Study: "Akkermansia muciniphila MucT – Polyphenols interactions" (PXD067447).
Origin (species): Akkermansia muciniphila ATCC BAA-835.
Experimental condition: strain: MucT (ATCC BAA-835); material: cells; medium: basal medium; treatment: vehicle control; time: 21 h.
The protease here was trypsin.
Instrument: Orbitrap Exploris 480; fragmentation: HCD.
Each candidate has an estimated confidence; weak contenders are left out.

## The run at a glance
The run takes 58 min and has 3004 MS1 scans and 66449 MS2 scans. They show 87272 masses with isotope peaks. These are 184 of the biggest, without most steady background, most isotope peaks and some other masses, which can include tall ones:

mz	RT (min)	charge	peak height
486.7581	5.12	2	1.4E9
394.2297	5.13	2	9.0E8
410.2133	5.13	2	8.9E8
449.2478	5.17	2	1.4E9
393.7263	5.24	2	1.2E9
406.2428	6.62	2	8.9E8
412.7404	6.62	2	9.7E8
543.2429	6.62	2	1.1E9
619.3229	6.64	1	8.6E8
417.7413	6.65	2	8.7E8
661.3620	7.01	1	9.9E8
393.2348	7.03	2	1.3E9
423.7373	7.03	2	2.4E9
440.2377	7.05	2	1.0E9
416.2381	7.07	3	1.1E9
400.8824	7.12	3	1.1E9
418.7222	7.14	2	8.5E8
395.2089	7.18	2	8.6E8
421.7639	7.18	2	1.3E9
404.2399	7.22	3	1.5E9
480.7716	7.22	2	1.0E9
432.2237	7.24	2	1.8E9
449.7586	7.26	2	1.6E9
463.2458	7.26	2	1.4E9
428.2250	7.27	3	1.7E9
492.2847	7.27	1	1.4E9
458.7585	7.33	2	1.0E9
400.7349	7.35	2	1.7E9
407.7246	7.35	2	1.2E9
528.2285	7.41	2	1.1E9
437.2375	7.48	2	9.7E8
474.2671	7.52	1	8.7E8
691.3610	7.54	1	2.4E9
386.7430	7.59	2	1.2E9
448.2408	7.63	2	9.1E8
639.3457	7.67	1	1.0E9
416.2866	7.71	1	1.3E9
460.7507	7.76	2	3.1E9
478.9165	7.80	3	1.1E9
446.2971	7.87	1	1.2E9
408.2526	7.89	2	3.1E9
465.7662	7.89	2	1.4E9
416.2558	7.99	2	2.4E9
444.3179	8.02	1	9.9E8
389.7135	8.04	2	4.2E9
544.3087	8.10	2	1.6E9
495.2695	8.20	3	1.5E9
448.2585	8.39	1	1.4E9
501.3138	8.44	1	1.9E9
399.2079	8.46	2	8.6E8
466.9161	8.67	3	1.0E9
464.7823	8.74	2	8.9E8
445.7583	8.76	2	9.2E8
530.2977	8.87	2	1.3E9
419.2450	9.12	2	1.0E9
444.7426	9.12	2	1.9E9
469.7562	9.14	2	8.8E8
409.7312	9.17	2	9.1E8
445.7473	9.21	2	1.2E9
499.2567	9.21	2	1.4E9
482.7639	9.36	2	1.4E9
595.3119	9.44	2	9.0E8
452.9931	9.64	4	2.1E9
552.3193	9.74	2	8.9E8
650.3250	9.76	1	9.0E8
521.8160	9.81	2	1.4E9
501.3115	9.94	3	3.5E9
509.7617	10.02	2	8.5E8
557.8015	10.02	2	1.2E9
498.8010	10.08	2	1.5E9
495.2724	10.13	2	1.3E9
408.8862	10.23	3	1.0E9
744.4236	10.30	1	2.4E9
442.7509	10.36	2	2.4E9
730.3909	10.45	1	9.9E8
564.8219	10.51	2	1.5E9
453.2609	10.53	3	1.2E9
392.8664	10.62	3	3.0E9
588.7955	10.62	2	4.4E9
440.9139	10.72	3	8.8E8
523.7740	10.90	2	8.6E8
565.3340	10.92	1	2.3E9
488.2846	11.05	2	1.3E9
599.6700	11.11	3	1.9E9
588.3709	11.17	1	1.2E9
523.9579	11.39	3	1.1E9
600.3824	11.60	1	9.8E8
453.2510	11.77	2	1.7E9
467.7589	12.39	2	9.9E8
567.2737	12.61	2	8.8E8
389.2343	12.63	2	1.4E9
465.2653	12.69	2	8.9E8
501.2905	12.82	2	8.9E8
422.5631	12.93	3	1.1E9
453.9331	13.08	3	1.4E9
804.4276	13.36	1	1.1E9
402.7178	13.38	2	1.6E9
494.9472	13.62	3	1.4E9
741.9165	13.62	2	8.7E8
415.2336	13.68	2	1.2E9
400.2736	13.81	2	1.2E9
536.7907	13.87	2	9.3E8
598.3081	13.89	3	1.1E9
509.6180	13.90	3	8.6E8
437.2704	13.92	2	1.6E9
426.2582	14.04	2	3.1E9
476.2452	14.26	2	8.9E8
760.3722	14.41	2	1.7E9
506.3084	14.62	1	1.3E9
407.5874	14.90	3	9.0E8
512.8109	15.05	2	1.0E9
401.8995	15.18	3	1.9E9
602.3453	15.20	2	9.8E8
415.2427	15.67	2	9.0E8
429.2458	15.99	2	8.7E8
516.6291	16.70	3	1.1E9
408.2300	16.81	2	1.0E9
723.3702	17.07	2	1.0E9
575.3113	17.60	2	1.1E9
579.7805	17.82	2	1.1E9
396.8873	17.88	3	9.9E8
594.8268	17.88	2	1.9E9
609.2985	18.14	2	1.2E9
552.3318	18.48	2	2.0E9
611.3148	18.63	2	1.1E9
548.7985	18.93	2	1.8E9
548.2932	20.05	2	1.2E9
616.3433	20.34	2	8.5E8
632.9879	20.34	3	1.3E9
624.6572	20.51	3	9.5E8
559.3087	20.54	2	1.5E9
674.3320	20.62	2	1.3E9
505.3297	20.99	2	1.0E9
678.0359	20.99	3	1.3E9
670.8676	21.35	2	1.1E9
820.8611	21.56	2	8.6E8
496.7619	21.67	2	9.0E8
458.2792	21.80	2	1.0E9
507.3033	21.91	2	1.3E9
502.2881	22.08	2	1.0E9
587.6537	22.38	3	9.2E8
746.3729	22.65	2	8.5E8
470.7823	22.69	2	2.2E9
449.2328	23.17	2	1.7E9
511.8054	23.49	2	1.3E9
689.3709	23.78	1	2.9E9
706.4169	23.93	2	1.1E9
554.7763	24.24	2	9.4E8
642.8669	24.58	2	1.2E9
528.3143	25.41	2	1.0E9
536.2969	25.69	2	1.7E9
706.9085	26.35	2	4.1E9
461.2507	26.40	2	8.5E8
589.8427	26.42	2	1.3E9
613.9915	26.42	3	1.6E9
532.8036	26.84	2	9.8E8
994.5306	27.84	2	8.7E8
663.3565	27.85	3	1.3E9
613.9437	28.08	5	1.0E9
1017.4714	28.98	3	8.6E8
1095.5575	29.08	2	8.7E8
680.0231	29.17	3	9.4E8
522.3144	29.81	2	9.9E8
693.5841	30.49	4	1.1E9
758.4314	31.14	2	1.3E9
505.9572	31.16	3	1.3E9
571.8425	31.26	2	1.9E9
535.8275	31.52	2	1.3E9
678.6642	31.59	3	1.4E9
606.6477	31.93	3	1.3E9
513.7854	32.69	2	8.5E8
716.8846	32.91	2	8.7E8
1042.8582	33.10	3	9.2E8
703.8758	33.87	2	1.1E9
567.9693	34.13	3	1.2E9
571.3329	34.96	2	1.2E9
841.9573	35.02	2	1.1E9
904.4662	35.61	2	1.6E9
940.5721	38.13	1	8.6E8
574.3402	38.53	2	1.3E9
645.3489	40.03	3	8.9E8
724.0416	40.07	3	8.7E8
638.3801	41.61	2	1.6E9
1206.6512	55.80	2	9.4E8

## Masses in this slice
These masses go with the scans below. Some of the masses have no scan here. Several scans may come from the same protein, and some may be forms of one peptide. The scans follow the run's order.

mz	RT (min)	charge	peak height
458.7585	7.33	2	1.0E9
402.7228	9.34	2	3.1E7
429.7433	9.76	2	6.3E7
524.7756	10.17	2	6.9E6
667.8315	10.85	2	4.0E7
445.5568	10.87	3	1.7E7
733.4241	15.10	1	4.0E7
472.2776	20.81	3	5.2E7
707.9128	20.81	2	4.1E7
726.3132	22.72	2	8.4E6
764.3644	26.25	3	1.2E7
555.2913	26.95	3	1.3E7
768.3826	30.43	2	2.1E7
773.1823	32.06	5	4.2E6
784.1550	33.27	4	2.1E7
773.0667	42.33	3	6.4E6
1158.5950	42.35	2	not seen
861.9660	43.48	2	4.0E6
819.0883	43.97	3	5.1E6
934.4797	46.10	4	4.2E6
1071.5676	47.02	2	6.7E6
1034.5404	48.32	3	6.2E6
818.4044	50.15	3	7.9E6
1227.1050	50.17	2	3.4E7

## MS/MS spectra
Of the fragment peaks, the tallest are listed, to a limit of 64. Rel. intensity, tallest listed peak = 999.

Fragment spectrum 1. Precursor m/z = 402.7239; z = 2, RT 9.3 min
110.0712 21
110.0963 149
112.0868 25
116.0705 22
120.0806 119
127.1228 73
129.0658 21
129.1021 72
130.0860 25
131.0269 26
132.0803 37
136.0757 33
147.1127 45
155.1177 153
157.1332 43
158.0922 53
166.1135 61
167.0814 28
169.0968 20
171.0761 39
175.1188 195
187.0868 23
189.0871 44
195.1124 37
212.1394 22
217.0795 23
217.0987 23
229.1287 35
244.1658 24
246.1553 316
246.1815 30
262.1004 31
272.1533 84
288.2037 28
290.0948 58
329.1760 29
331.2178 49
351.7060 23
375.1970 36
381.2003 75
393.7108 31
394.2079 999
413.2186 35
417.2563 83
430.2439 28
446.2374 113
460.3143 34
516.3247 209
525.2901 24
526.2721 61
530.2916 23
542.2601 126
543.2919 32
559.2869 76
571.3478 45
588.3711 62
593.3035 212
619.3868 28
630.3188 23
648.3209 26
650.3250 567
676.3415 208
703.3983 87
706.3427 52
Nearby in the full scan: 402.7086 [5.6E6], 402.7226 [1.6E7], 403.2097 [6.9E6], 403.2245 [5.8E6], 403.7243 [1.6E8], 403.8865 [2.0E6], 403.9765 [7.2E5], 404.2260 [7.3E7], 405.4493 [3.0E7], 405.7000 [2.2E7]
Peptide candidates:
1. TDQTIVK (prob. 0.90)
Source protein: Alpha-2-macroglobulin domain protein (Amuc_1565, B2ULJ9)
Peak identities: 129.10 is y1-18, 130.09 is y1-17, 147.11 is y1, 189.09 is a2, 217.08 is b2, 246.18 is y2, 460.31 is y4, 571.35 is y5-17, 588.37 is y5, 703.40 is y6

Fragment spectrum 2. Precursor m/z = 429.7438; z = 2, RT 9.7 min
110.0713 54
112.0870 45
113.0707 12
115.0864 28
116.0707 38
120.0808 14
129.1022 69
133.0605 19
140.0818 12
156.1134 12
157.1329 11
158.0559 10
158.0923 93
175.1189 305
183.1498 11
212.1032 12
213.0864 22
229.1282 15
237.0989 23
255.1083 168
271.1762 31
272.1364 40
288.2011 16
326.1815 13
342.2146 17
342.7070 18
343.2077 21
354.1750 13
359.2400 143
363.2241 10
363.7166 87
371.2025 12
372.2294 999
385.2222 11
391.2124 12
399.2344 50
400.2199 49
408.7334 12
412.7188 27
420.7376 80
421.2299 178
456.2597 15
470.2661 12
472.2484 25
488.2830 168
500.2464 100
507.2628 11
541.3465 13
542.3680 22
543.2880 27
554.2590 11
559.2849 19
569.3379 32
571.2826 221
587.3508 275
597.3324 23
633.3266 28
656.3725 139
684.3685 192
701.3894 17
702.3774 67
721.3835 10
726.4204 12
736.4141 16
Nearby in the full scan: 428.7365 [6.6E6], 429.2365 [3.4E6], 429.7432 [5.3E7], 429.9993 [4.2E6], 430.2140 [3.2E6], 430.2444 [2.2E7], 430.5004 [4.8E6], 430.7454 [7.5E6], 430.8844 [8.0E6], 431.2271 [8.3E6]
Peptide candidates:
1. DRVEALR (prob. 0.99)
Source protein: Alpha-2-macroglobulin domain protein (Amuc_1565, B2ULJ9)
Peak identities: 112.09 is immonium R-17, 158.09 is y1-17, 175.12 is y1, 255.11 is b2-17, 271.18 is y2-17, 272.14 is b2, 288.20 is y2, 342.21 is y3-17, 343.21 is a3, 354.18 is b3-17, 359.24 is y3, 363.22 is y6-18(2+), 363.72 is y6-17(2+), 371.20 is b3, 372.23 is y6(2+), 385.22 is internal-RVE, 420.74 is parent-18(2+), 421.23 is parent-17(2+), 456.26 is internal-RVEA, 472.25 is a4, 488.28 is y4, 500.25 is b4, 543.29 is a5, 554.26 is b5-17, 569.34 is y5-18, 571.28 is b5, 587.35 is y5, 656.37 is a6, 684.37 is b6, 726.42 is y6-17

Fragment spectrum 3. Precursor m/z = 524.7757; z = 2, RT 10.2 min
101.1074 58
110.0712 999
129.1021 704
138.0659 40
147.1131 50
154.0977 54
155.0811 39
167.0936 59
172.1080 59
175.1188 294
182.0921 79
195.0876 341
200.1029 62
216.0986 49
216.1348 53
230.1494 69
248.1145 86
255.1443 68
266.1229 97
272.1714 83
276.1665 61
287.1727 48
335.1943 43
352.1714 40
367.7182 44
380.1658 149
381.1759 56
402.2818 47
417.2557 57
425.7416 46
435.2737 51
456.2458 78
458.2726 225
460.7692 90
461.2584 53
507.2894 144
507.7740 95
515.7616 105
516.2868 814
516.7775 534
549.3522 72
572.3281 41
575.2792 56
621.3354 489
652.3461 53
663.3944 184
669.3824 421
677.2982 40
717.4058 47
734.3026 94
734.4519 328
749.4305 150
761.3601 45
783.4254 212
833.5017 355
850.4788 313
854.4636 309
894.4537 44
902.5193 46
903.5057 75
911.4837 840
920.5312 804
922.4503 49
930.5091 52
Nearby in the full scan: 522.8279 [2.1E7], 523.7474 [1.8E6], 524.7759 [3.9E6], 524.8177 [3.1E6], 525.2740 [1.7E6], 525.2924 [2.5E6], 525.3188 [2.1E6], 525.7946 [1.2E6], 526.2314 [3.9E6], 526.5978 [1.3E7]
Peptide candidates:
1. HGANPHFLR (prob. 0.99)
Source protein: Alpha-2-macroglobulin domain protein (Amuc_1565, B2ULJ9)
Peak identities: 110.07 is immonium H, 167.09 is a2, 175.12 is y1, 195.09 is b2, 248.11 is b3-18, 266.12 is b3, 335.19 is y5(2+), 352.17 is a4, 380.17 is b4, 381.18 is b7(2+), 435.27 is y3, 456.25 is y8(2+), 572.33 is y4, 669.38 is y5, 783.43 is y6, 854.46 is y7, 894.45 is y8-17, 911.48 is y8
Likely also present: KSVANFKVR/2 at m/z 524.82, with 216.13 is b2, 402.28 is y3, 549.35 is y4, 663.39 is y5, 833.50 is y7, 920.53 is y8

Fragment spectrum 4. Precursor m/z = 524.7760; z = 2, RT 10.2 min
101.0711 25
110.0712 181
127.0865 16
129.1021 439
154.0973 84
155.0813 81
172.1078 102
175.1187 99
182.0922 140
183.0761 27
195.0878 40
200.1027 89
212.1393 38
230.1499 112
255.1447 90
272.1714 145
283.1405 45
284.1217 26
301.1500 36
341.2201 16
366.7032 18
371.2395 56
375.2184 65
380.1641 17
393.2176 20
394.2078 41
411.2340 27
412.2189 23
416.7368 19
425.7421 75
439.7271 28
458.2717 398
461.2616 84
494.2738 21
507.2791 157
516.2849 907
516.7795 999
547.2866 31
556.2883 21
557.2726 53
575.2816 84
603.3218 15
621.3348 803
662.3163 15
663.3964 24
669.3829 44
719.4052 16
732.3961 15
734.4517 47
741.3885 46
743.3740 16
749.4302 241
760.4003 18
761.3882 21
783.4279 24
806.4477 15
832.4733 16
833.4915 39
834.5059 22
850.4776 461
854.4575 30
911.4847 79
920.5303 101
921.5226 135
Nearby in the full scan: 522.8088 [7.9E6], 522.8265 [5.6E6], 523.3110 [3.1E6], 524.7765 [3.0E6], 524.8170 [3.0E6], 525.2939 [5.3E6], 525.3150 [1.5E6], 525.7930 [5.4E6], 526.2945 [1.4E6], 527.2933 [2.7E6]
The same precursor as scan 3 and at about the same time. Recurring here: scan 3's b2, b4, y1, y5, y6, y7 and y8.
Peptide candidates:
1. HGANPHFLR (prob. 0.90)
Source protein: Alpha-2-macroglobulin domain protein (Amuc_1565, B2ULJ9)
Peak identities: 110.07 is immonium H, 175.12 is y1, 195.09 is b2, 380.16 is b4, 669.38 is y5, 783.43 is y6, 854.46 is y7, 911.48 is y8

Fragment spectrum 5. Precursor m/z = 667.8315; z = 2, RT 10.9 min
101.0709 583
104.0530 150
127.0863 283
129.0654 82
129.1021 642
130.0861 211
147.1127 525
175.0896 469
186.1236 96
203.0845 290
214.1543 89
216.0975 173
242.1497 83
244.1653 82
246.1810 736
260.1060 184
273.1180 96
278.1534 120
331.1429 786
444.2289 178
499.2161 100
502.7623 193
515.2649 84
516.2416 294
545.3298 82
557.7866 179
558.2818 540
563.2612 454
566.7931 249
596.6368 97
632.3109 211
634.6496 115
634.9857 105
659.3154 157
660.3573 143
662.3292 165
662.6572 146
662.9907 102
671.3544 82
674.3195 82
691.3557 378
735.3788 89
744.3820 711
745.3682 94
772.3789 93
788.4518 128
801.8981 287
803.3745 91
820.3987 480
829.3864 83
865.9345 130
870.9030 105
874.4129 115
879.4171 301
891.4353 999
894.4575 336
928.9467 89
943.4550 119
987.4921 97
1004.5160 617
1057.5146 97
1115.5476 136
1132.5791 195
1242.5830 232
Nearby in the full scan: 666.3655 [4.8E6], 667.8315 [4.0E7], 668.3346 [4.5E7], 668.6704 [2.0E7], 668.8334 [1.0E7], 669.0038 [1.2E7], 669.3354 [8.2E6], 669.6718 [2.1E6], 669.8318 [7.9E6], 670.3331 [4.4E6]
Peptide candidates:
1. AMQLAEKGNNMK (prob. 0.99)
Source protein: Alpha-2-macroglobulin domain protein (Amuc_1565, B2ULJ9)
Peak identities: 101.07 is immonium Q, 104.05 is immonium M, 129.10 is y1-18, 130.09 is y1-17, 147.11 is y1, 175.09 is a2, 186.12 is internal-KG, 203.08 is b2, 214.15 is internal-QL-28, 242.15 is internal-QL, 260.11 is internal-MQ, 278.15 is y2, 331.14 is b3, 444.23 is b4, 502.76 is y9(2+), 515.26 is b5, 557.79 is y10-18(2+), 558.28 is y10-17(2+), 563.26 is y5, 566.79 is y10(2+), 632.31 is y11(2+), 659.32 is parent-17(2+), 691.36 is y6, 803.37 is y7-17, 820.40 is y7, 874.41 is y8-17, 891.44 is y8, 987.49 is y9-17, 1004.52 is y9, 1057.51 is b10, 1115.55 is y10-17, 1132.58 is y10
Likely also present: TNGKDPSEEEKKDLADVK/3 at m/z 668.34, with 216.10 is b2, 246.18 is y2, 273.12 is b3, 516.24 is b5, 545.33 is y5, 660.36 is y6, 788.45 is y7

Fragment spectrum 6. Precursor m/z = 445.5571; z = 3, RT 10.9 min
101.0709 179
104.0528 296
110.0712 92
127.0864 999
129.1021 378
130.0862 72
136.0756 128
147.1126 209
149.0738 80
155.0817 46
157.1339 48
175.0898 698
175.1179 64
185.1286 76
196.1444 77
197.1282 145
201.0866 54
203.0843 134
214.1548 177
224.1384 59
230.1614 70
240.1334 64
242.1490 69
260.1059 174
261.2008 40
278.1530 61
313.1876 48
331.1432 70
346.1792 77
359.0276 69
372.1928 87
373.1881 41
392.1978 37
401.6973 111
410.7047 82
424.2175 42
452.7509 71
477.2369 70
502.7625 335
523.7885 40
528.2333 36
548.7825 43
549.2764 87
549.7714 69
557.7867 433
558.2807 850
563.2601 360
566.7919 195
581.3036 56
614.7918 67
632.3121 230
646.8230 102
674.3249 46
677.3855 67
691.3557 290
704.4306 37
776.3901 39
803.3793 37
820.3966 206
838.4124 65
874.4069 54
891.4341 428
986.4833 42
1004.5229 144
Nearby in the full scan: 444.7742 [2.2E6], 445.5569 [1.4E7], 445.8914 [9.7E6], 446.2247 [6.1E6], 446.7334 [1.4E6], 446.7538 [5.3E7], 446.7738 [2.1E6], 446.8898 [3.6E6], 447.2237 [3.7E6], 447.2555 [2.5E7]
The same neutral mass as scan 5, at another charge and at about the same time. Shared peaks include scan 5's y5, y6, y7, y8, y9, y9(2+), y10(2+) and y11(2+).
Peptide candidates:
1. AMQLAEKGNNMK (prob. 0.99)
Source protein: Alpha-2-macroglobulin domain protein (Amuc_1565, B2ULJ9)
Peak identities: 101.07 is immonium Q, 104.05 is immonium M, 129.10 is y1-18, 130.09 is y1-17, 147.11 is y1, 157.13 is internal-LA-28, 175.09 is a2, 185.13 is internal-LA, 201.09 is internal-AE, 203.08 is b2, 214.15 is internal-QL-28, 242.15 is internal-QL, 260.11 is internal-MQ, 278.15 is y2, 313.19 is internal-QLA, 331.14 is b3, 346.18 is y6(2+), 373.19 is internal-MQL, 392.20 is y3, 401.70 is y7-18(2+), 410.70 is y7(2+), 502.76 is y9(2+), 557.79 is y10-18(2+), 558.28 is y10-17(2+), 563.26 is y5, 566.79 is y10(2+), 632.31 is y11(2+), 674.32 is y6-17, 691.36 is y6, 820.40 is y7, 874.41 is y8-17, 891.43 is y8, 1004.52 is y9

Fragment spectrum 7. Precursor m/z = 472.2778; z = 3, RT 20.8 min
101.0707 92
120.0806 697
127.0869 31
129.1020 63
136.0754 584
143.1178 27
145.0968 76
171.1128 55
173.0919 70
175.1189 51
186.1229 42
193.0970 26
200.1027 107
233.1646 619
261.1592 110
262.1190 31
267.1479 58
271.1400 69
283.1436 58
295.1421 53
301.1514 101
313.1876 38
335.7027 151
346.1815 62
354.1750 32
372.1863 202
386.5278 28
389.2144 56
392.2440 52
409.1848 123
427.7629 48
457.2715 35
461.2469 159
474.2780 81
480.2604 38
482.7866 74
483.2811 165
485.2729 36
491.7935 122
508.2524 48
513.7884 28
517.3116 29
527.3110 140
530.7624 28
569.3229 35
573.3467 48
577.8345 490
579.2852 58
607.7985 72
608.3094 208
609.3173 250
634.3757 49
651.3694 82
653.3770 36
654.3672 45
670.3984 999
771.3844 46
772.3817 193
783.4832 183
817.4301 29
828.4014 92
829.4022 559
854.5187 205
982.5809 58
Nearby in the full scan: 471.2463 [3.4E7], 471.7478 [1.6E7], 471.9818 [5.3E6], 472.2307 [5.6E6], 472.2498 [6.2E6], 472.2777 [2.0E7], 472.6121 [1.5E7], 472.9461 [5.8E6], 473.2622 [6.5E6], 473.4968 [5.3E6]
Peptide candidates:
1. FITAQALPVKGNR (prob. 0.99)
Source protein: Alpha-2-macroglobulin domain protein (Amuc_1565, B2ULJ9)
Peak identities: 101.07 is immonium Q, 120.08 is immonium F, 145.10 is internal-TA-28, 173.09 is internal-TA, 175.12 is y1, 186.12 is internal-KG, 200.10 is internal-AQ, 233.16 is a2, 261.16 is b2, 271.14 is internal-AQA, 301.15 is internal-TAQ, 313.19 is internal-QAL, 335.70 is y6(2+), 346.18 is y3, 372.19 is internal-TAQA, 392.24 is y7(2+), 427.76 is y8(2+), 474.28 is y4, 483.28 is y9-17(2+), 491.79 is y9(2+), 527.31 is y10(2+), 569.32 is y11-17(2+), 573.35 is y5, 577.83 is y11(2+), 634.38 is y12(2+), 653.38 is y6-17, 670.40 is y6, 783.48 is y7, 854.52 is y8, 982.58 is y9
Likely also present: FFNVYGPNEYHKGGQK/4 at m/z 471.98, with 295.14 is b2, 389.21 is y4, 409.18 is b3, 508.25 is b4, 517.31 is y5, 654.37 is y6, 817.43 is y7

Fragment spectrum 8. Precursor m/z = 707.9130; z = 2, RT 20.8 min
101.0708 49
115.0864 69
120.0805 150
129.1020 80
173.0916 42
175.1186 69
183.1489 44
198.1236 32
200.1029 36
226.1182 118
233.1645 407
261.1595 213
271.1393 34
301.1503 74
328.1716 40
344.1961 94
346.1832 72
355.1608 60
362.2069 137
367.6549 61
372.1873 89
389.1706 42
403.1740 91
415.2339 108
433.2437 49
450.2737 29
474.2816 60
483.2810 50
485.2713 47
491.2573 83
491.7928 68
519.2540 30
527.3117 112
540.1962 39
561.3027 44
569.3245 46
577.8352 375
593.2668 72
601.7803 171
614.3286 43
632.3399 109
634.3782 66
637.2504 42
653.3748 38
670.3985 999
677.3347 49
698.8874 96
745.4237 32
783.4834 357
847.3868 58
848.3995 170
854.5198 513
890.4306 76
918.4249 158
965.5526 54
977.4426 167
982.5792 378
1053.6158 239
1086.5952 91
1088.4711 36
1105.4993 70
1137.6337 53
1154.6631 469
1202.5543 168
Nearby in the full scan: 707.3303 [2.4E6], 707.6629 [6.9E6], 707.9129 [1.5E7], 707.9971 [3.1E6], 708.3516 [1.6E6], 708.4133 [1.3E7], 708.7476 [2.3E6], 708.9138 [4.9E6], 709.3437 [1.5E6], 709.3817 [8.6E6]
Same neutral mass as scan 7, in a different charge state and at about the same time. Recurring here: scan 7's y6, y7, y8, y9, y9(2+), y10(2+), y11(2+) and y12(2+).
Peptide candidates:
1. FITAQALPVKGNR (prob. 0.99)
Source protein: Alpha-2-macroglobulin domain protein (Amuc_1565, B2ULJ9)
Peak identities: 101.07 is immonium Q, 120.08 is immonium F, 173.09 is internal-TA, 175.12 is y1, 200.10 is internal-AQ, 233.16 is a2, 261.16 is b2, 271.14 is internal-AQA, 301.15 is internal-TAQ, 328.17 is y3-18, 344.20 is b3-18, 346.18 is y3, 362.21 is b3, 372.19 is internal-TAQA, 415.23 is b4-18, 433.24 is b4, 474.28 is y4, 483.28 is y9-17(2+), 491.79 is y9(2+), 527.31 is y10(2+), 561.30 is b5, 569.32 is y11-17(2+), 577.84 is y11(2+), 614.33 is b6-18, 632.34 is b6, 634.38 is y12(2+), 653.37 is y6-17, 670.40 is y6, 745.42 is b7, 783.48 is y7, 854.52 is y8, 965.55 is y9-17, 982.58 is y9, 1053.62 is y10, 1137.63 is y11-17, 1154.66 is y11

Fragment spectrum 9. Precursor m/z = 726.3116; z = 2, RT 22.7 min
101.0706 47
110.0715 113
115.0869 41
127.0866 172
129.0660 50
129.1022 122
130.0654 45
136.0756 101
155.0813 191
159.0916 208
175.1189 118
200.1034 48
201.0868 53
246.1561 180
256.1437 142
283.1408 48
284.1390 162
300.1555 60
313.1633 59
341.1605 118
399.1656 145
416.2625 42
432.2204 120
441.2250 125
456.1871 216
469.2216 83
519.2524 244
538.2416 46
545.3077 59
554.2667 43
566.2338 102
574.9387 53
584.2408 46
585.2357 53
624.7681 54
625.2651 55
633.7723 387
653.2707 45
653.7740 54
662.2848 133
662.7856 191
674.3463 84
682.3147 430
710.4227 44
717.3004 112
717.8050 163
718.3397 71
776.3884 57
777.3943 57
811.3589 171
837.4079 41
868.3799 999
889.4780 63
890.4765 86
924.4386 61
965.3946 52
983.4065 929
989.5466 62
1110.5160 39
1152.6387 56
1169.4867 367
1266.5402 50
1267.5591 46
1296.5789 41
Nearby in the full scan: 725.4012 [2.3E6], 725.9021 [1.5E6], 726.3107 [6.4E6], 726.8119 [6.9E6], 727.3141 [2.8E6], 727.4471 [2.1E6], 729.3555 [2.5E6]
Peptide candidates:
1. GAGPWDGEYSGEAR (prob. 0.99)
Source protein: Alpha-2-macroglobulin domain protein (Amuc_1565, B2ULJ9)
Peak identities: 101.07 is a2, 127.09 is internal-GP-28, 129.07 is b2, 136.08 is immonium Y, 155.08 is internal-GP, 159.09 is immonium W, 175.12 is y1, 201.09 is internal-EA, 246.16 is y2, 256.14 is internal-PW-28, 283.14 is b4, 284.14 is internal-PW, 341.16 is internal-GPW, 399.17 is internal-PWD, 432.22 is y4, 441.23 is a5, 456.19 is internal-GPWD, 469.22 is b5, 519.25 is y5, 566.23 is b6-18, 584.24 is b6, 624.77 is y11-18(2+), 625.27 is y11-17(2+), 633.77 is y11(2+), 653.77 is y12-17(2+), 662.28 is y12(2+), 662.79 is y12(2+) iso1, 682.31 is y6, 717.81 is parent-17(2+), 811.36 is y7, 868.38 is y8, 965.39 is y9-18, 983.41 is y9, 1169.49 is y10, 1266.54 is y11

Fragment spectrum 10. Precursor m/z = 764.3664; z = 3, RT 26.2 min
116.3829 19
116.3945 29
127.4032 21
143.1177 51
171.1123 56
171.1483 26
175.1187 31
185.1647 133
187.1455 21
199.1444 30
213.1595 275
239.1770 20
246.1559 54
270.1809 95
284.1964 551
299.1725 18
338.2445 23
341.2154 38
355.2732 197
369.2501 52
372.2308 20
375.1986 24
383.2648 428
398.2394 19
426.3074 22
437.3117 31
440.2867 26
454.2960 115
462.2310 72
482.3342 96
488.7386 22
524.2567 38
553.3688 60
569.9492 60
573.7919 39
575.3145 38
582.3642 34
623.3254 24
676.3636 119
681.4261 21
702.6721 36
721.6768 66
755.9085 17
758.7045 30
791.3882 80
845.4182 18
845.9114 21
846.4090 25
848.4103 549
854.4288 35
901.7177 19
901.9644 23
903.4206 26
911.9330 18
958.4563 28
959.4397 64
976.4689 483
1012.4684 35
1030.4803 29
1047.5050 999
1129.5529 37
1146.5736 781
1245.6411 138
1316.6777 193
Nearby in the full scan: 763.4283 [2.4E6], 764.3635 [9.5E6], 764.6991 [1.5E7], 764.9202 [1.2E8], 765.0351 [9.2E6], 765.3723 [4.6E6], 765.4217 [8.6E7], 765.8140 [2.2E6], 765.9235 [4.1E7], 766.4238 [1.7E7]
Peptide candidates:
1. GAGPWDGEYSGEARDRVEALR (prob. 0.60)
Source protein: Alpha-2-macroglobulin domain protein (Amuc_1565, B2ULJ9), if the peptide is right
Peak identities: 175.12 is y1, 372.23 is y6(2+), 702.67 is y18(3+), 721.68 is y19(3+), 758.70 is parent-17(3+), 845.42 is y15-18(2+), 845.91 is y15-17(2+), 846.41 is y15-17(2+) iso1, 854.43 is y15(2+), 903.42 is y16-17(2+), 911.93 is y16(2+)
Likely also present: VLAVVAQGDTLSEAR/2 at m/z 764.92, with 213.16 is b2, 246.16 is y2, 284.20 is b3, 375.20 is y3, 383.26 is b4, 462.23 is y4, 482.33 is b5, 553.37 is b6, 575.31 is y5, 676.36 is y6, 681.43 is b7, 791.39 is y7, 848.41 is y8, 976.47 is y9, 1047.51 is y10, 1146.57 is y11, 1245.64 is y12, 1316.68 is y13

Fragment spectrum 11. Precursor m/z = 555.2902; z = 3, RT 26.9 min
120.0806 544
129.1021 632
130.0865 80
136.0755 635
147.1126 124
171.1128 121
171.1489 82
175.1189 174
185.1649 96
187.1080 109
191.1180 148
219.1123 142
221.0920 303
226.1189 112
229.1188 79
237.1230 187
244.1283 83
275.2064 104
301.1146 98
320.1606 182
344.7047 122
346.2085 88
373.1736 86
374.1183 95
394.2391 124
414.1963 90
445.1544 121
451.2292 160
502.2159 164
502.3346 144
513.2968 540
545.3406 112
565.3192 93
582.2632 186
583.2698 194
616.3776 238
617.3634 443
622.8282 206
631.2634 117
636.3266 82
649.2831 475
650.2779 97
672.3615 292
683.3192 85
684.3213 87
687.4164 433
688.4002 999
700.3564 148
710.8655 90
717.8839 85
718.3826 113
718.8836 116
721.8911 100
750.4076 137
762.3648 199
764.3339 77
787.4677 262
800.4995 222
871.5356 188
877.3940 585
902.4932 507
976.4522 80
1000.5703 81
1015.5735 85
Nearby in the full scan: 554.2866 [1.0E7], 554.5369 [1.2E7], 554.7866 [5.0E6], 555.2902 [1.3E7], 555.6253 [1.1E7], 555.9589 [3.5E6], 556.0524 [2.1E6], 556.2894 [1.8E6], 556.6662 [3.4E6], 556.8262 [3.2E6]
Peptide candidates:
1. DKEEFLDVADNLKK (prob. 0.99)
Source protein: Alpha-2-macroglobulin domain protein (Amuc_1565, B2ULJ9)
Peak identities: 120.08 is immonium F, 129.10 is y1-18, 130.09 is y1-17, 147.11 is y1, 171.11 is internal-VA, 226.12 is b2-18, 229.12 is internal-LD, 244.13 is b2, 275.21 is y2, 301.11 is internal-ADN, 344.70 is y6(2+), 373.17 is b3, 394.24 is y7(2+), 414.20 is internal-ADNL, 502.22 is b4, 502.33 is y4, 617.36 is y5, 631.26 is b5-18, 649.28 is b5, 688.40 is y6, 710.87 is y12(2+), 762.36 is b6, 787.47 is y7, 877.39 is b7, 902.49 is y8, 976.45 is b8, 1015.57 is y9
Likely also present: YGVVDEEALAAAKAAGK/3 at m/z 554.96, with 221.09 is b2, 320.16 is b3, 346.21 is y4, 545.34 is y6, 616.38 is y7, 687.42 is y8, 800.50 is y9, 871.54 is y10

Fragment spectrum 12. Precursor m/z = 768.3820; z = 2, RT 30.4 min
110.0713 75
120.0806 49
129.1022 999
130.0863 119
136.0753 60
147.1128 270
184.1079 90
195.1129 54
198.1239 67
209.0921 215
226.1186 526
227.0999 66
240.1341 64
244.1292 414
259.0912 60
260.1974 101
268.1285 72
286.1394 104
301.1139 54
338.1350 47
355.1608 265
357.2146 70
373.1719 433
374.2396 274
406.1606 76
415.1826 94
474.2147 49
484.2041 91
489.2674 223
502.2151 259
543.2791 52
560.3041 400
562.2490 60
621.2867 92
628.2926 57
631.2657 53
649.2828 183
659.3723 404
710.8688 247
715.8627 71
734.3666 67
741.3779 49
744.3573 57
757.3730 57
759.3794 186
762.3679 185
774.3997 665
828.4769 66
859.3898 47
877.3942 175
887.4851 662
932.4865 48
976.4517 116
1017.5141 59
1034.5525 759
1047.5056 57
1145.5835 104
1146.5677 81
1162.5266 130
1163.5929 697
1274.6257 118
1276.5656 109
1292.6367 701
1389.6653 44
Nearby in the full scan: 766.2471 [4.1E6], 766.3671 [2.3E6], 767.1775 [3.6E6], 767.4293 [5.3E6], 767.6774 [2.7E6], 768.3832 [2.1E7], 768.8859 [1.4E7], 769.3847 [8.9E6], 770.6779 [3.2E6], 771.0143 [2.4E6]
Relative to scan 11, the neutral mass is about 128.10 Da lighter. Shared peaks include that scan's b2, b3, b4, b5, b6, b7 and y1. Moved by the same mass: scan 11's y4 to 374.24 (y3 here), y5 to 489.27 (y4 here), y6 to 560.30 (y5 here), y7 to 659.37 (y6 here), y8 to 774.40 (y7 here).
Peptide candidates:
1. DKEEFLDVADNLK (prob. 0.99)
Source protein: Alpha-2-macroglobulin domain protein (Amuc_1565, B2ULJ9)
Peak identities: 120.08 is immonium F, 129.10 is y1-18, 130.09 is y1-17, 147.11 is y1, 226.12 is b2-18, 227.10 is b2-17, 244.13 is b2, 259.09 is internal-EE, 260.20 is y2, 286.14 is internal-DVA, 301.11 is internal-ADN, 355.16 is b3-18, 357.21 is y3-17, 373.17 is b3, 374.24 is y3, 406.16 is internal-EEF, 484.20 is b4-18, 489.27 is y4, 502.22 is b4, 543.28 is y5-17, 560.30 is y5, 621.29 is a5, 649.28 is b5, 659.37 is y6, 710.87 is y12(2+), 744.36 is b6-18, 757.37 is y7-17, 759.38 is parent-18(2+), 762.37 is b6, 774.40 is y7, 859.39 is b7-18, 877.39 is b7, 887.49 is y8, 1034.55 is y9, 1047.51 is b9, 1145.58 is y10-18, 1146.57 is y10-17, 1162.53 is b10, 1163.59 is y10, 1274.63 is y11-18, 1276.57 is b11, 1292.64 is y11, 1389.67 is b12

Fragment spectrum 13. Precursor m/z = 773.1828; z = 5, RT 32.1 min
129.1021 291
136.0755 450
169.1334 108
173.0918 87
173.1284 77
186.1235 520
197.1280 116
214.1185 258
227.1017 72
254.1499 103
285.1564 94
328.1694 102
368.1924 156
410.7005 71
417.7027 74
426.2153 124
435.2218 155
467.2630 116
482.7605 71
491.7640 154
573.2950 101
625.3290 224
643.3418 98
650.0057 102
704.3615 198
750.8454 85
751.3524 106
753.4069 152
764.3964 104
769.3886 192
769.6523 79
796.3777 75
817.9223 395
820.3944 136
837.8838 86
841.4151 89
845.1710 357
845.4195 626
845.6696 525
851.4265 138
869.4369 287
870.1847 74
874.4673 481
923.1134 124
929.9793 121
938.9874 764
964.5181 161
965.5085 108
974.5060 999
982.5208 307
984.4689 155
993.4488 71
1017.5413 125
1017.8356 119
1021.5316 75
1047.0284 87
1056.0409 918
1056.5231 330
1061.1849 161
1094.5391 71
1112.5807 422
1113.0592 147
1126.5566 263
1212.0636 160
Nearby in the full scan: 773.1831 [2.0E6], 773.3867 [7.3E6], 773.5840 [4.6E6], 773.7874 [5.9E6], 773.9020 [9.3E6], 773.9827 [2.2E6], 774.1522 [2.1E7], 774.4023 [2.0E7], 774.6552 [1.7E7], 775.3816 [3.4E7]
Peptide candidates:
1. NVATVPVMVNAGTGKPEVIFYHASSSWETAKNDGER (prob. 0.60)
Source protein: Alpha-2-macroglobulin domain protein (Amuc_1565, B2ULJ9), if the peptide is right
Peak identities: 136.08 is immonium Y, 186.12 is a2, 214.12 is b2, 285.16 is b3, 328.17 is internal-PVM, 368.19 is b4-18, 467.26 is b5-18, 837.88 is y15(2+), 874.47 is b18-17(2+), 984.47 is y27(3+), 1061.18 is y29(3+), 1126.56 is y31(3+), 1212.06 is y21(2+)

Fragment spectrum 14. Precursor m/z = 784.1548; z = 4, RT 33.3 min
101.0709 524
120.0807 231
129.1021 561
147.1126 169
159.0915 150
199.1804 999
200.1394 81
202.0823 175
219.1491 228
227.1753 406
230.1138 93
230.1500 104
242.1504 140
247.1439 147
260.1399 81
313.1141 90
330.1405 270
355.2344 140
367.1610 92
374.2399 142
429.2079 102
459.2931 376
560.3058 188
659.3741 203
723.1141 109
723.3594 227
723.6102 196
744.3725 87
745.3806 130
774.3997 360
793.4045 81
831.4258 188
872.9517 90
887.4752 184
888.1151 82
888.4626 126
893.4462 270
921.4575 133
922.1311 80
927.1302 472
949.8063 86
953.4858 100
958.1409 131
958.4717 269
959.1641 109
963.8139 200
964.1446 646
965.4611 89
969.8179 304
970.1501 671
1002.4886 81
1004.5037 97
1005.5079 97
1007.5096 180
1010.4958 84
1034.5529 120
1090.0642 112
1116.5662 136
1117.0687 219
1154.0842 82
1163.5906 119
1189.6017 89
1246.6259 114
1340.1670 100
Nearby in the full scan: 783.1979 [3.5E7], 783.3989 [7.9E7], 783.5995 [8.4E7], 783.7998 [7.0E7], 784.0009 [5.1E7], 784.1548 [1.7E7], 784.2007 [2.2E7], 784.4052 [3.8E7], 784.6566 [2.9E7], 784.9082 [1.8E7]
Relative to scan 12, the neutral mass is about 1597.84 Da heavier. The peaks in common include that scan's y1, y3, y5, y6, y7, y8, y9 and y10.
Peptide candidates:
1. ILQTWNAQSWNKKDKEEFLDVADNLK (prob. 0.99)
Source protein: Alpha-2-macroglobulin domain protein (Amuc_1565, B2ULJ9)
Peak identities: 101.07 is immonium Q, 120.08 is immonium F, 129.10 is y1-18, 147.11 is y1, 159.09 is immonium W, 199.18 is a2, 227.18 is b2, 230.11 is internal-QT, 242.15 is internal-LQ, 355.23 is b3, 374.24 is y3, 560.31 is y5, 659.37 is y6, 774.40 is y7, 793.40 is y20(3+), 831.43 is y21(3+), 887.48 is y8, 893.45 is y22(3+), 927.13 is y23(3+), 969.82 is y24(3+), 970.15 is y24(3+) iso1, 1007.51 is y25(3+), 1034.55 is y9, 1090.06 is y18(2+), 1154.08 is y19(2+), 1163.59 is y10, 1189.60 is y20(2+), 1246.63 is y21(2+)

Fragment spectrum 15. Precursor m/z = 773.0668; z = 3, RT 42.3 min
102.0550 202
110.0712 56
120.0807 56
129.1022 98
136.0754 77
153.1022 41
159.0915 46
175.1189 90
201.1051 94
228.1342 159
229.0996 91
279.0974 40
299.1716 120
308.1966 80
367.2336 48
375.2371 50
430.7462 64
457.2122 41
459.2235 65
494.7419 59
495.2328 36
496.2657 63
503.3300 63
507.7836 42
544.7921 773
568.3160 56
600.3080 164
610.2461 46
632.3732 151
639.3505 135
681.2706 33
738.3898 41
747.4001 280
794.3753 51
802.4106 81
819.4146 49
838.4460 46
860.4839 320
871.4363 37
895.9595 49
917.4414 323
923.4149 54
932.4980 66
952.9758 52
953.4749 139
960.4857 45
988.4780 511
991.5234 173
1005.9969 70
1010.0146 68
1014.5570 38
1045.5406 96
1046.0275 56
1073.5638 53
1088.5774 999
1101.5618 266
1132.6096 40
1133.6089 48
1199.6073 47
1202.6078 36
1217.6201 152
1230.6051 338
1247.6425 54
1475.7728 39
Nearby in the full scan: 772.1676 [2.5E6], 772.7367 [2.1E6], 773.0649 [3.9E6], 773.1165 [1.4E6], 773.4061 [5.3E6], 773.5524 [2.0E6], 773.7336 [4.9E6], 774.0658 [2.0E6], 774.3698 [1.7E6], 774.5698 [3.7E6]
Peptide candidates:
1. LNALDDSIN(deam)LDSILQEQMKR (prob. 0.95)
Source protein: Alpha-2-macroglobulin domain protein (Amuc_1565, B2ULJ9)
Peak identities: 102.06 is immonium E, 175.12 is y1, 228.13 is b2, 299.17 is b3, 738.39 is y12(2+), 819.41 is y6, 838.45 is y14(2+), 895.96 is y15(2+), 932.50 is y7, 953.47 is y16(2+), 1010.01 is y17(2+), 1045.54 is y18(2+), 1132.61 is y9, 1133.61 is y9 iso1, 1230.61 is y10-17, 1247.64 is y10, 1475.77 is y12

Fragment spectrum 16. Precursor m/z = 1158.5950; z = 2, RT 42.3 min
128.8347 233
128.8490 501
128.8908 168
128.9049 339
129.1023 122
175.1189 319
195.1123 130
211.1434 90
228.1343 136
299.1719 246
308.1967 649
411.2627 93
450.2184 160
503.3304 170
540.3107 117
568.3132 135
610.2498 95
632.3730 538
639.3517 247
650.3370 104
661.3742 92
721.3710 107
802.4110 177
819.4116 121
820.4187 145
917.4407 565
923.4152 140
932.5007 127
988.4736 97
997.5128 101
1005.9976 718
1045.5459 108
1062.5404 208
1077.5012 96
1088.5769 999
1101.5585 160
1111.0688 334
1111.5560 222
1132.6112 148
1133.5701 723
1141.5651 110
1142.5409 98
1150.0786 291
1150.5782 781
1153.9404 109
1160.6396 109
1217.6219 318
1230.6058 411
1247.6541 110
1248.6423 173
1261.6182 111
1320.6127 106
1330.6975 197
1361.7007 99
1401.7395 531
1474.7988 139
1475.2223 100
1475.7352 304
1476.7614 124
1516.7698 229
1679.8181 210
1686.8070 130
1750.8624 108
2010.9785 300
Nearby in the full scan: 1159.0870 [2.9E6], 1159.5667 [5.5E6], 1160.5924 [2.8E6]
Compared with scan 15, the neutral mass is about 1.00 Da lighter. Recurring here: scan 15's b2, b3, y1, y6, y7, y9 and y10.
Peptide candidates:
1. LNALDDSINLDSILQEQMKR (prob. 0.90)
Source protein: Alpha-2-macroglobulin domain protein (Amuc_1565, B2ULJ9)
Peak identities: 175.12 is y1, 228.13 is b2, 299.17 is b3, 819.41 is y6, 932.50 is y7, 1062.54 is b19-18(2+), 1132.61 is y9, 1150.08 is parent-17(2+), 1150.58 is parent-17(2+) iso1, 1230.61 is y10-17, 1247.65 is y10

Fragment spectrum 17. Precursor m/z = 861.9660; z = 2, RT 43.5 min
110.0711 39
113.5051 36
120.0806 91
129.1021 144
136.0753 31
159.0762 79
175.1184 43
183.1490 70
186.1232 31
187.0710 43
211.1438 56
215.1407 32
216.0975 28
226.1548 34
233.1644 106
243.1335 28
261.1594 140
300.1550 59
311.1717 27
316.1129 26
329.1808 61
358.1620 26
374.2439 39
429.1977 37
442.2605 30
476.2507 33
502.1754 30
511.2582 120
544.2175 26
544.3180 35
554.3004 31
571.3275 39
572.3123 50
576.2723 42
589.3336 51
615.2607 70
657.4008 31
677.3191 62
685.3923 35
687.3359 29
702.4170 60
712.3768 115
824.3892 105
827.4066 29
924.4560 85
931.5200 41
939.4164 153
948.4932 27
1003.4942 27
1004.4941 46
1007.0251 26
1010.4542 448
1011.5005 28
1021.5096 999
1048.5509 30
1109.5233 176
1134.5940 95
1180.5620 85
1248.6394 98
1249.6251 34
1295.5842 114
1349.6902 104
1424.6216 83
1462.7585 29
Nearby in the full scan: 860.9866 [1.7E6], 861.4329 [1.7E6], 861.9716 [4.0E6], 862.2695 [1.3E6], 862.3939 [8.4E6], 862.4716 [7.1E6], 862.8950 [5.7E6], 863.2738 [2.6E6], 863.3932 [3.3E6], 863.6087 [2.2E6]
Peptide candidates:
1. FLLTNLPPDYNFIR (prob. 0.99)
Source protein: Alpha-2-macroglobulin domain protein (Amuc_1565, B2ULJ9)
Peak identities: 120.08 is immonium F, 136.08 is immonium Y, 175.12 is y1, 183.15 is internal-LP-28, 211.14 is internal-LP, 215.14 is internal-LT, 216.10 is internal-TN, 233.16 is a2, 261.16 is b2, 311.17 is internal-LTN-18, 329.18 is internal-LTN, 374.24 is b3, 511.26 is y8(2+), 571.33 is b5-18, 572.31 is b5-17, 589.33 is b5, 685.39 is b6-17, 702.42 is b6, 712.38 is y5, 827.41 is y6, 924.46 is y7, 1003.49 is y8-18, 1021.51 is y8, 1134.59 is y9, 1248.64 is y10, 1349.69 is y11, 1462.76 is y12
Likely also present: DAIEDAVADFTANESR/2 at m/z 862.40, with 187.07 is b2, 300.16 is b3, 429.20 is b4, 576.27 is y5, 615.26 is b6, 677.32 is y6, 824.39 is y7, 939.42 is y8, 1010.45 is y9, 1109.52 is y10, 1180.56 is y11, 1295.58 is y12, 1424.62 is y13

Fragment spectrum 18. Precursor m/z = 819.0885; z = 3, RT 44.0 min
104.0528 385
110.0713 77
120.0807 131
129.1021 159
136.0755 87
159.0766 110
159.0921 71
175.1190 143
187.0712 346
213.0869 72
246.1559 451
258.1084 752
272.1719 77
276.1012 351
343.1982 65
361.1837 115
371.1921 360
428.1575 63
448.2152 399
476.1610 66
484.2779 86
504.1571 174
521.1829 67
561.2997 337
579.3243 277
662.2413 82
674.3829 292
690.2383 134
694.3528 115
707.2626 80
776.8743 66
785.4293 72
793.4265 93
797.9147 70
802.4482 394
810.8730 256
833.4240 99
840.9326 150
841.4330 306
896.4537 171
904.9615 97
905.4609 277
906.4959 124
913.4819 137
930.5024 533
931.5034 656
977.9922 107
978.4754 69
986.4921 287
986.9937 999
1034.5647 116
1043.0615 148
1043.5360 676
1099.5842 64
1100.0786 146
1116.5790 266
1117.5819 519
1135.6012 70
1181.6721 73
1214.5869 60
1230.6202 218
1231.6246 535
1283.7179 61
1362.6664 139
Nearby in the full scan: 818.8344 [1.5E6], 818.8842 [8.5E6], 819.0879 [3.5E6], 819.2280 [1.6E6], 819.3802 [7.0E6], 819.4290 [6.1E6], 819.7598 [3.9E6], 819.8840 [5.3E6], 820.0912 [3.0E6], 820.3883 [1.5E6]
Peptide candidates:
1. DAALLYQSACHTFKLVDGAYIR (prob. 0.99)
Source protein: Alpha-2-macroglobulin domain protein (Amuc_1565, B2ULJ9)
Peak identities: 110.07 is immonium H, 120.08 is immonium F, 136.08 is immonium Y, 159.08 is a2, 175.12 is y1, 187.07 is b2, 258.11 is b3, 343.20 is a4, 371.19 is b4, 484.28 is b5, 579.32 is y5, 694.35 is y6, 793.43 is y7, 840.93 is y15(2+), 896.45 is y16-17(2+), 904.96 is y16(2+), 906.50 is y8, 986.49 is y17(2+), 1099.58 is y19(2+), 1100.08 is y19(2+) iso1, 1181.67 is y10
Likely also present: SGMMNWQQLLSDAR/2 at m/z 818.89, with 246.16 is y2, 276.10 is b3, 361.18 is y3, 448.22 is y4, 521.18 is b5, 561.30 is y5, 674.38 is y6, 707.26 is b6, 802.45 is y7, 930.50 is y8, 1116.58 is y9, 1230.62 is y10

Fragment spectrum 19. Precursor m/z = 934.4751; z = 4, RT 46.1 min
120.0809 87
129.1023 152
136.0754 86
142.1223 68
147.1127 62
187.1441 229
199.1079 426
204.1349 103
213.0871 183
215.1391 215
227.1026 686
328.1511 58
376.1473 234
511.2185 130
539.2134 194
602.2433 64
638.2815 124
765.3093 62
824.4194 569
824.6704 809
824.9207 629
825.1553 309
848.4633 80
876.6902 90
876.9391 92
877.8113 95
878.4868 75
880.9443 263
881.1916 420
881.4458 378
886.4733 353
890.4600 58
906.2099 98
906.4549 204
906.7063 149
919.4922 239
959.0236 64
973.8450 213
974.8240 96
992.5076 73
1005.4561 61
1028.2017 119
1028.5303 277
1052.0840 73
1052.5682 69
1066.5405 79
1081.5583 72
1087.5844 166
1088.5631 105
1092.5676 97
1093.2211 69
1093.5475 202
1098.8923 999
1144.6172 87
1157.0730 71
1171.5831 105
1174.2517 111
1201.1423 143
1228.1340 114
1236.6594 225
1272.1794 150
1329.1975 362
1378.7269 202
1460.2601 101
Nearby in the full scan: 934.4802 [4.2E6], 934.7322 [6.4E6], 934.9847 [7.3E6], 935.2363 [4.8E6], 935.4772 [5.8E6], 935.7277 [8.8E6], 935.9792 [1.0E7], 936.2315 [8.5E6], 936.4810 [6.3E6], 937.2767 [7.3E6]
Peptide candidates:
1. ITPEPDYYVNAANLAADEFLARNQRPAAAQFLGK (prob. 0.90)
Source protein: Alpha-2-macroglobulin domain protein (Amuc_1565, B2ULJ9)
Peak identities: 120.08 is immonium F, 129.10 is y1-18, 136.08 is immonium Y, 147.11 is y1, 187.14 is a2, 204.13 is y2, 215.14 is b2, 328.15 is internal-TPE, 376.15 is internal-PDY, 539.21 is internal-PDYY, 602.24 is internal-PEPDY, 638.28 is internal-PDYYV, 765.31 is internal-PEPDYY, 848.46 is y24(3+), 880.94 is y32(4+), 881.19 is y32(4+) iso1, 881.45 is y32(4+) iso2, 886.47 is y25(3+), 906.21 is y33(4+), 906.45 is y33(4+) iso1, 906.71 is y33(4+) iso2, 919.49 is y26(3+), 959.02 is y17(2+), 973.85 is y27(3+), 1028.20 is y28(3+), 1028.53 is y28(3+) iso1, 1066.54 is y29(3+), 1087.58 is y20(2+), 1098.89 is y30(3+), 1174.25 is y32(3+), 1201.14 is y22(2+), 1228.13 is y23-17(2+), 1236.66 is y23(2+), 1272.18 is y24(2+), 1329.20 is y25(2+), 1378.73 is y26(2+), 1460.26 is y27(2+)

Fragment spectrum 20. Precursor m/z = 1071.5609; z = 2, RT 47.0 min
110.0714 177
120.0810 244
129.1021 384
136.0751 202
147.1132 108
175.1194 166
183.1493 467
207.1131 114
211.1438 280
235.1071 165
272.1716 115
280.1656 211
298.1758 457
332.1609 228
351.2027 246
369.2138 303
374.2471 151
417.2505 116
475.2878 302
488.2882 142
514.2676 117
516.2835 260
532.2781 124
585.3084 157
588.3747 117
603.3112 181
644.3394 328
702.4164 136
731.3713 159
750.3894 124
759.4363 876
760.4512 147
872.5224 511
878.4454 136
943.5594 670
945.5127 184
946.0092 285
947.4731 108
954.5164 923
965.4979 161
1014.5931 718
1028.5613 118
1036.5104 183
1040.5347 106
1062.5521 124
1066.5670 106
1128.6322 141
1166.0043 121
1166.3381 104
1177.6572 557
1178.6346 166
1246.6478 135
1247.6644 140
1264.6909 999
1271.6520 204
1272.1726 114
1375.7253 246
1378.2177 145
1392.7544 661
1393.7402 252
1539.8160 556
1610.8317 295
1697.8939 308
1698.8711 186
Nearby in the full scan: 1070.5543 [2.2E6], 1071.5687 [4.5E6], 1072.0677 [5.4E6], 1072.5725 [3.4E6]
Peptide candidates:
1. YAPLSAFQSYAALGNLTNLK (prob. 0.90)
Source protein: Alpha-2-macroglobulin domain protein (Amuc_1565, B2ULJ9)
Peak identities: 120.08 is immonium F, 129.10 is y1-18, 136.08 is immonium Y, 147.11 is y1, 183.15 is internal-PL-28, 207.11 is a2, 211.14 is internal-PL, 235.11 is b2, 280.17 is internal-PLS-18, 298.18 is internal-PLS, 332.16 is b3, 369.21 is internal-APLS, 374.25 is y3, 475.29 is y4, 514.27 is b5-18, 516.28 is internal-PLSAF, 532.28 is b5, 585.31 is b6-18, 588.37 is y5, 603.31 is b6, 644.34 is internal-PLSAFQ, 702.42 is y6, 750.39 is b7, 759.44 is y7, 872.52 is y8, 878.45 is b8, 943.56 is y9, 945.51 is y18-18(2+), 946.01 is y18-17(2+), 947.47 is b9-18, 954.52 is y18(2+), 1014.59 is y10, 1062.55 is parent-18(2+), 1177.66 is y11, 1247.66 is y12-17, 1264.69 is y12, 1375.73 is y13-17, 1392.75 is y13, 1539.82 is y14, 1697.89 is y16

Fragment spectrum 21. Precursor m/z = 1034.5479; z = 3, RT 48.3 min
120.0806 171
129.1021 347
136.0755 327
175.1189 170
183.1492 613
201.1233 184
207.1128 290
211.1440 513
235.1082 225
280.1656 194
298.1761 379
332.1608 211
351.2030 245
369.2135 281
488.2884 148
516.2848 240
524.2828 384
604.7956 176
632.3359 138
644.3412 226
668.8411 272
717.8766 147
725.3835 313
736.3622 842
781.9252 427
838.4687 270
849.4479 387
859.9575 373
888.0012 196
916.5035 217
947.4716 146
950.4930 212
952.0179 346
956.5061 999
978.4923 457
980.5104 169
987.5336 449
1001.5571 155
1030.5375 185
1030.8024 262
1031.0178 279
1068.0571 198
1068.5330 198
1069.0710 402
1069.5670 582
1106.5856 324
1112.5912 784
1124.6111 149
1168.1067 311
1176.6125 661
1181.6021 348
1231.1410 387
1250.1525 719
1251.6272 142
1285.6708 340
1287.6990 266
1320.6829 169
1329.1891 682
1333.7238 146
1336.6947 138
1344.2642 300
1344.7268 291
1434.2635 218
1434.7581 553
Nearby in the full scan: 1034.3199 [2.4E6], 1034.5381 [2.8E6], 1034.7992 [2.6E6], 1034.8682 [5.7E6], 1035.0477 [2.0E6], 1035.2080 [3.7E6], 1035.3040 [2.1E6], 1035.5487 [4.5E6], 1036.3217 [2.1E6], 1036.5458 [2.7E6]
Against scan 20, the neutral mass is about 959.51 Da heavier. Shared peaks include that scan's b2 and b3. Shifted by that mass, divided by the ion's charge: scan 20's y18(2+) to 1434.26 (y26(2+) here).
Peptide candidates:
1. YAPLSAFQSYAALGNLTNLKELPDYVSR (prob. 0.90)
Source protein: Alpha-2-macroglobulin domain protein (Amuc_1565, B2ULJ9)
Peak identities: 120.08 is immonium F, 136.08 is immonium Y, 175.12 is y1, 183.15 is internal-PL-28, 201.12 is internal-LS, 207.11 is a2, 211.14 is internal-PL, 235.11 is b2, 280.17 is internal-PLS-18, 298.18 is internal-PLS, 332.16 is b3, 369.21 is internal-APLS, 516.28 is internal-PLSAF, 524.28 is y4, 644.34 is internal-PLSAFQ, 717.88 is y12(2+), 736.36 is y6, 849.45 is y7, 859.96 is y15(2+), 916.50 is y16(2+), 947.47 is b9-18, 952.02 is y17(2+), 956.51 is y26(3+), 978.49 is y8, 987.53 is y18(2+), 1069.07 is y19(2+), 1069.57 is y19(2+) iso1, 1106.59 is y9, 1112.59 is y20(2+), 1168.11 is y21-17(2+), 1176.61 is y21(2+), 1250.15 is y22(2+), 1285.67 is y23(2+), 1320.68 is y24-17(2+), 1329.19 is y24(2+), 1333.72 is y11, 1434.26 is y26(2+), 1434.76 is y12

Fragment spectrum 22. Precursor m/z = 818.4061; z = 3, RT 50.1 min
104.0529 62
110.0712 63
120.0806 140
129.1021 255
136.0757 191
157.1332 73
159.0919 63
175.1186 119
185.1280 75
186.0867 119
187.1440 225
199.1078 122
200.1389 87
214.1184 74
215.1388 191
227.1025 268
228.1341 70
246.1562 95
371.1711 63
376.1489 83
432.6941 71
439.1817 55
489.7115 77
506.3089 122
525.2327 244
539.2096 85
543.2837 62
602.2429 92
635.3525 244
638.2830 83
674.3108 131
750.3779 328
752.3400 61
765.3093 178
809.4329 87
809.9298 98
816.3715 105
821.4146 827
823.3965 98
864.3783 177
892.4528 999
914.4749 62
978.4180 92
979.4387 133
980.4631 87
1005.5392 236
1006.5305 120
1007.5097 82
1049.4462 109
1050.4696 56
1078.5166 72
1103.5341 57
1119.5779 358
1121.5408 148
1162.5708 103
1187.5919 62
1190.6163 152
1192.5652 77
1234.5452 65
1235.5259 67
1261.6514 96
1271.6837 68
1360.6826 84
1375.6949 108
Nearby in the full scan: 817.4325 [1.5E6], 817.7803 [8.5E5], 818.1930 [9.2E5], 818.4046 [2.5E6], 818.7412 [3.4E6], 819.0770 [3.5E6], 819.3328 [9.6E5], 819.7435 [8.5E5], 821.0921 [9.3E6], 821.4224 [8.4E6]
Peptide candidates:
1. ITPEPDYYVNAANLAADEFLAR (prob. 0.99)
Source protein: Alpha-2-macroglobulin domain protein (Amuc_1565, B2ULJ9)
Peak identities: 120.08 is immonium F, 136.08 is immonium Y, 157.13 is internal-LA-28, 175.12 is y1, 185.13 is internal-LA, 186.09 is internal-NA, 187.14 is a2, 199.11 is internal-TP, 200.14 is internal-NL-28, 214.12 is internal-VN, 215.14 is b2, 227.10 is internal-PE, 228.13 is internal-NL, 246.16 is y2, 376.15 is internal-PDY, 439.18 is internal-PEPD, 506.31 is y4, 539.21 is internal-PDYY, 602.24 is internal-PEPDY, 635.35 is y5, 638.28 is internal-PDYYV, 750.38 is y6, 765.31 is internal-PEPDYY, 816.37 is b7, 821.41 is y7, 892.45 is y8, 979.44 is b8, 1005.54 is y9, 1078.52 is b9, 1119.58 is y10, 1190.62 is y11, 1261.65 is y12, 1375.69 is y13

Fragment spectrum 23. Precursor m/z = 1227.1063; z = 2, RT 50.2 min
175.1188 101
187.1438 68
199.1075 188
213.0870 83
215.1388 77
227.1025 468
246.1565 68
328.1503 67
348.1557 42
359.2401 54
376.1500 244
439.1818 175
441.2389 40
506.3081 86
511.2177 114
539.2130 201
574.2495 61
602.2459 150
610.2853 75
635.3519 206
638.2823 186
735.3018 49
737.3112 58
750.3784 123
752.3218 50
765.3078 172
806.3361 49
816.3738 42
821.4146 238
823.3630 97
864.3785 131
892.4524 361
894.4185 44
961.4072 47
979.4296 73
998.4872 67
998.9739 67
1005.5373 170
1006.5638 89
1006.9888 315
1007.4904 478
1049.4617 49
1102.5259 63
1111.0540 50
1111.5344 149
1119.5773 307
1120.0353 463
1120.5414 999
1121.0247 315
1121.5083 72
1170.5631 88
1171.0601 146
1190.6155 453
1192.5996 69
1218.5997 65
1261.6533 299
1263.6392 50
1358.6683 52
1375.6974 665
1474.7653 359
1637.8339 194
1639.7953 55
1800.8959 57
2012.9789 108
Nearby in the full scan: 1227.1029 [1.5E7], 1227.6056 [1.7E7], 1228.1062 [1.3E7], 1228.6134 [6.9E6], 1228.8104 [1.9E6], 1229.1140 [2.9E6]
Same neutral mass as scan 22, in a different charge state and at about the same time. The peaks in common include that scan's y6, y7, y8, y9, y10, y11, y12 and y13.
Peptide candidates:
1. ITPEPDYYVNAANLAADEFLAR (prob. 0.99)
Source protein: Alpha-2-macroglobulin domain protein (Amuc_1565, B2ULJ9)
Peak identities: 175.12 is y1, 187.14 is a2, 199.11 is internal-TP, 213.09 is internal-PD, 215.14 is b2, 227.10 is internal-PE, 246.16 is y2, 328.15 is internal-TPE, 359.24 is y3, 376.15 is internal-PDY, 439.18 is internal-PEPD, 441.24 is b4, 506.31 is y4, 539.21 is internal-PDYY, 602.25 is internal-PEPDY, 635.35 is y5, 638.28 is internal-PDYYV, 750.38 is y6, 752.32 is internal-PDYYVN, 765.31 is internal-PEPDYY, 816.37 is b7, 821.41 is y7, 892.45 is y8, 1005.54 is y9, 1006.99 is y18(2+), 1007.49 is y18(2+) iso1, 1119.58 is y10, 1120.04 is y20(2+), 1120.54 is y20(2+) iso1, 1170.56 is y21(2+), 1171.06 is y21(2+) iso1, 1190.62 is y11, 1218.60 is parent-17(2+), 1261.65 is y12, 1358.67 is y13-17, 1375.70 is y13, 1474.77 is y14, 1637.83 is y15, 1800.90 is y16, 2012.98 is y18

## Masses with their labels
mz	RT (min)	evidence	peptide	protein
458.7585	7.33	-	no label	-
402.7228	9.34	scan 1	TDQTIVK	Alpha-2-macroglobulin domain protein (B2ULJ9)
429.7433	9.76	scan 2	DRVEALR	Alpha-2-macroglobulin domain protein (B2ULJ9)
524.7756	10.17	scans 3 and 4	HGANPHFLR	Alpha-2-macroglobulin domain protein (B2ULJ9)
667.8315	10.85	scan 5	AMQLAEKGNNMK	Alpha-2-macroglobulin domain protein (B2ULJ9)
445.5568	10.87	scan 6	AMQLAEKGNNMK	Alpha-2-macroglobulin domain protein (B2ULJ9)
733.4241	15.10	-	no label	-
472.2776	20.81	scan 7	FITAQALPVKGNR	Alpha-2-macroglobulin domain protein (B2ULJ9)
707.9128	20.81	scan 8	FITAQALPVKGNR	Alpha-2-macroglobulin domain protein (B2ULJ9)
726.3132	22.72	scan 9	GAGPWDGEYSGEAR	Alpha-2-macroglobulin domain protein (B2ULJ9)
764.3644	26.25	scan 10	GAGPWDGEYSGEARDRVEALR (uncertain)	Alpha-2-macroglobulin domain protein (B2ULJ9), if the peptide is right
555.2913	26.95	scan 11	DKEEFLDVADNLKK	Alpha-2-macroglobulin domain protein (B2ULJ9)
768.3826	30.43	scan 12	DKEEFLDVADNLK	Alpha-2-macroglobulin domain protein (B2ULJ9)
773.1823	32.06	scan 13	NVATVPVMVNAGTGKPEVIFYHASSSWETAKNDGER (uncertain)	Alpha-2-macroglobulin domain protein (B2ULJ9), if the peptide is right
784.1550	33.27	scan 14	ILQTWNAQSWNKKDKEEFLDVADNLK	Alpha-2-macroglobulin domain protein (B2ULJ9)
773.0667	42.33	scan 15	LNALDDSIN(deam)LDSILQEQMKR	Alpha-2-macroglobulin domain protein (B2ULJ9)
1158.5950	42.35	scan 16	LNALDDSINLDSILQEQMKR	Alpha-2-macroglobulin domain protein (B2ULJ9)
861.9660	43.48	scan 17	FLLTNLPPDYNFIR	Alpha-2-macroglobulin domain protein (B2ULJ9)
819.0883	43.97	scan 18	DAALLYQSACHTFKLVDGAYIR	Alpha-2-macroglobulin domain protein (B2ULJ9)
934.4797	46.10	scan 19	ITPEPDYYVNAANLAADEFLARNQRPAAAQFLGK	Alpha-2-macroglobulin domain protein (B2ULJ9)
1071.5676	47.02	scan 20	YAPLSAFQSYAALGNLTNLK	Alpha-2-macroglobulin domain protein (B2ULJ9)
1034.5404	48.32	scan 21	YAPLSAFQSYAALGNLTNLKELPDYVSR	Alpha-2-macroglobulin domain protein (B2ULJ9)
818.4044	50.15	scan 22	ITPEPDYYVNAANLAADEFLAR	Alpha-2-macroglobulin domain protein (B2ULJ9)
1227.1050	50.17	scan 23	ITPEPDYYVNAANLAADEFLAR	Alpha-2-macroglobulin domain protein (B2ULJ9)

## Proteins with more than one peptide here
- Scans 1, 2, 3, 4, 5, 6, 7, 8, 9, 11, 12, 14, 15, 16, 17, 18, 19, 20, 21, 22 and 23: 16 peptides of Alpha-2-macroglobulin domain protein (Amuc_1565, B2ULJ9). These scans cover residues 96-167, 172-183, 190-230, 335-341, 350-363 and 370-430 of its 2125 residues. Scans 10 and 13 may belong here too.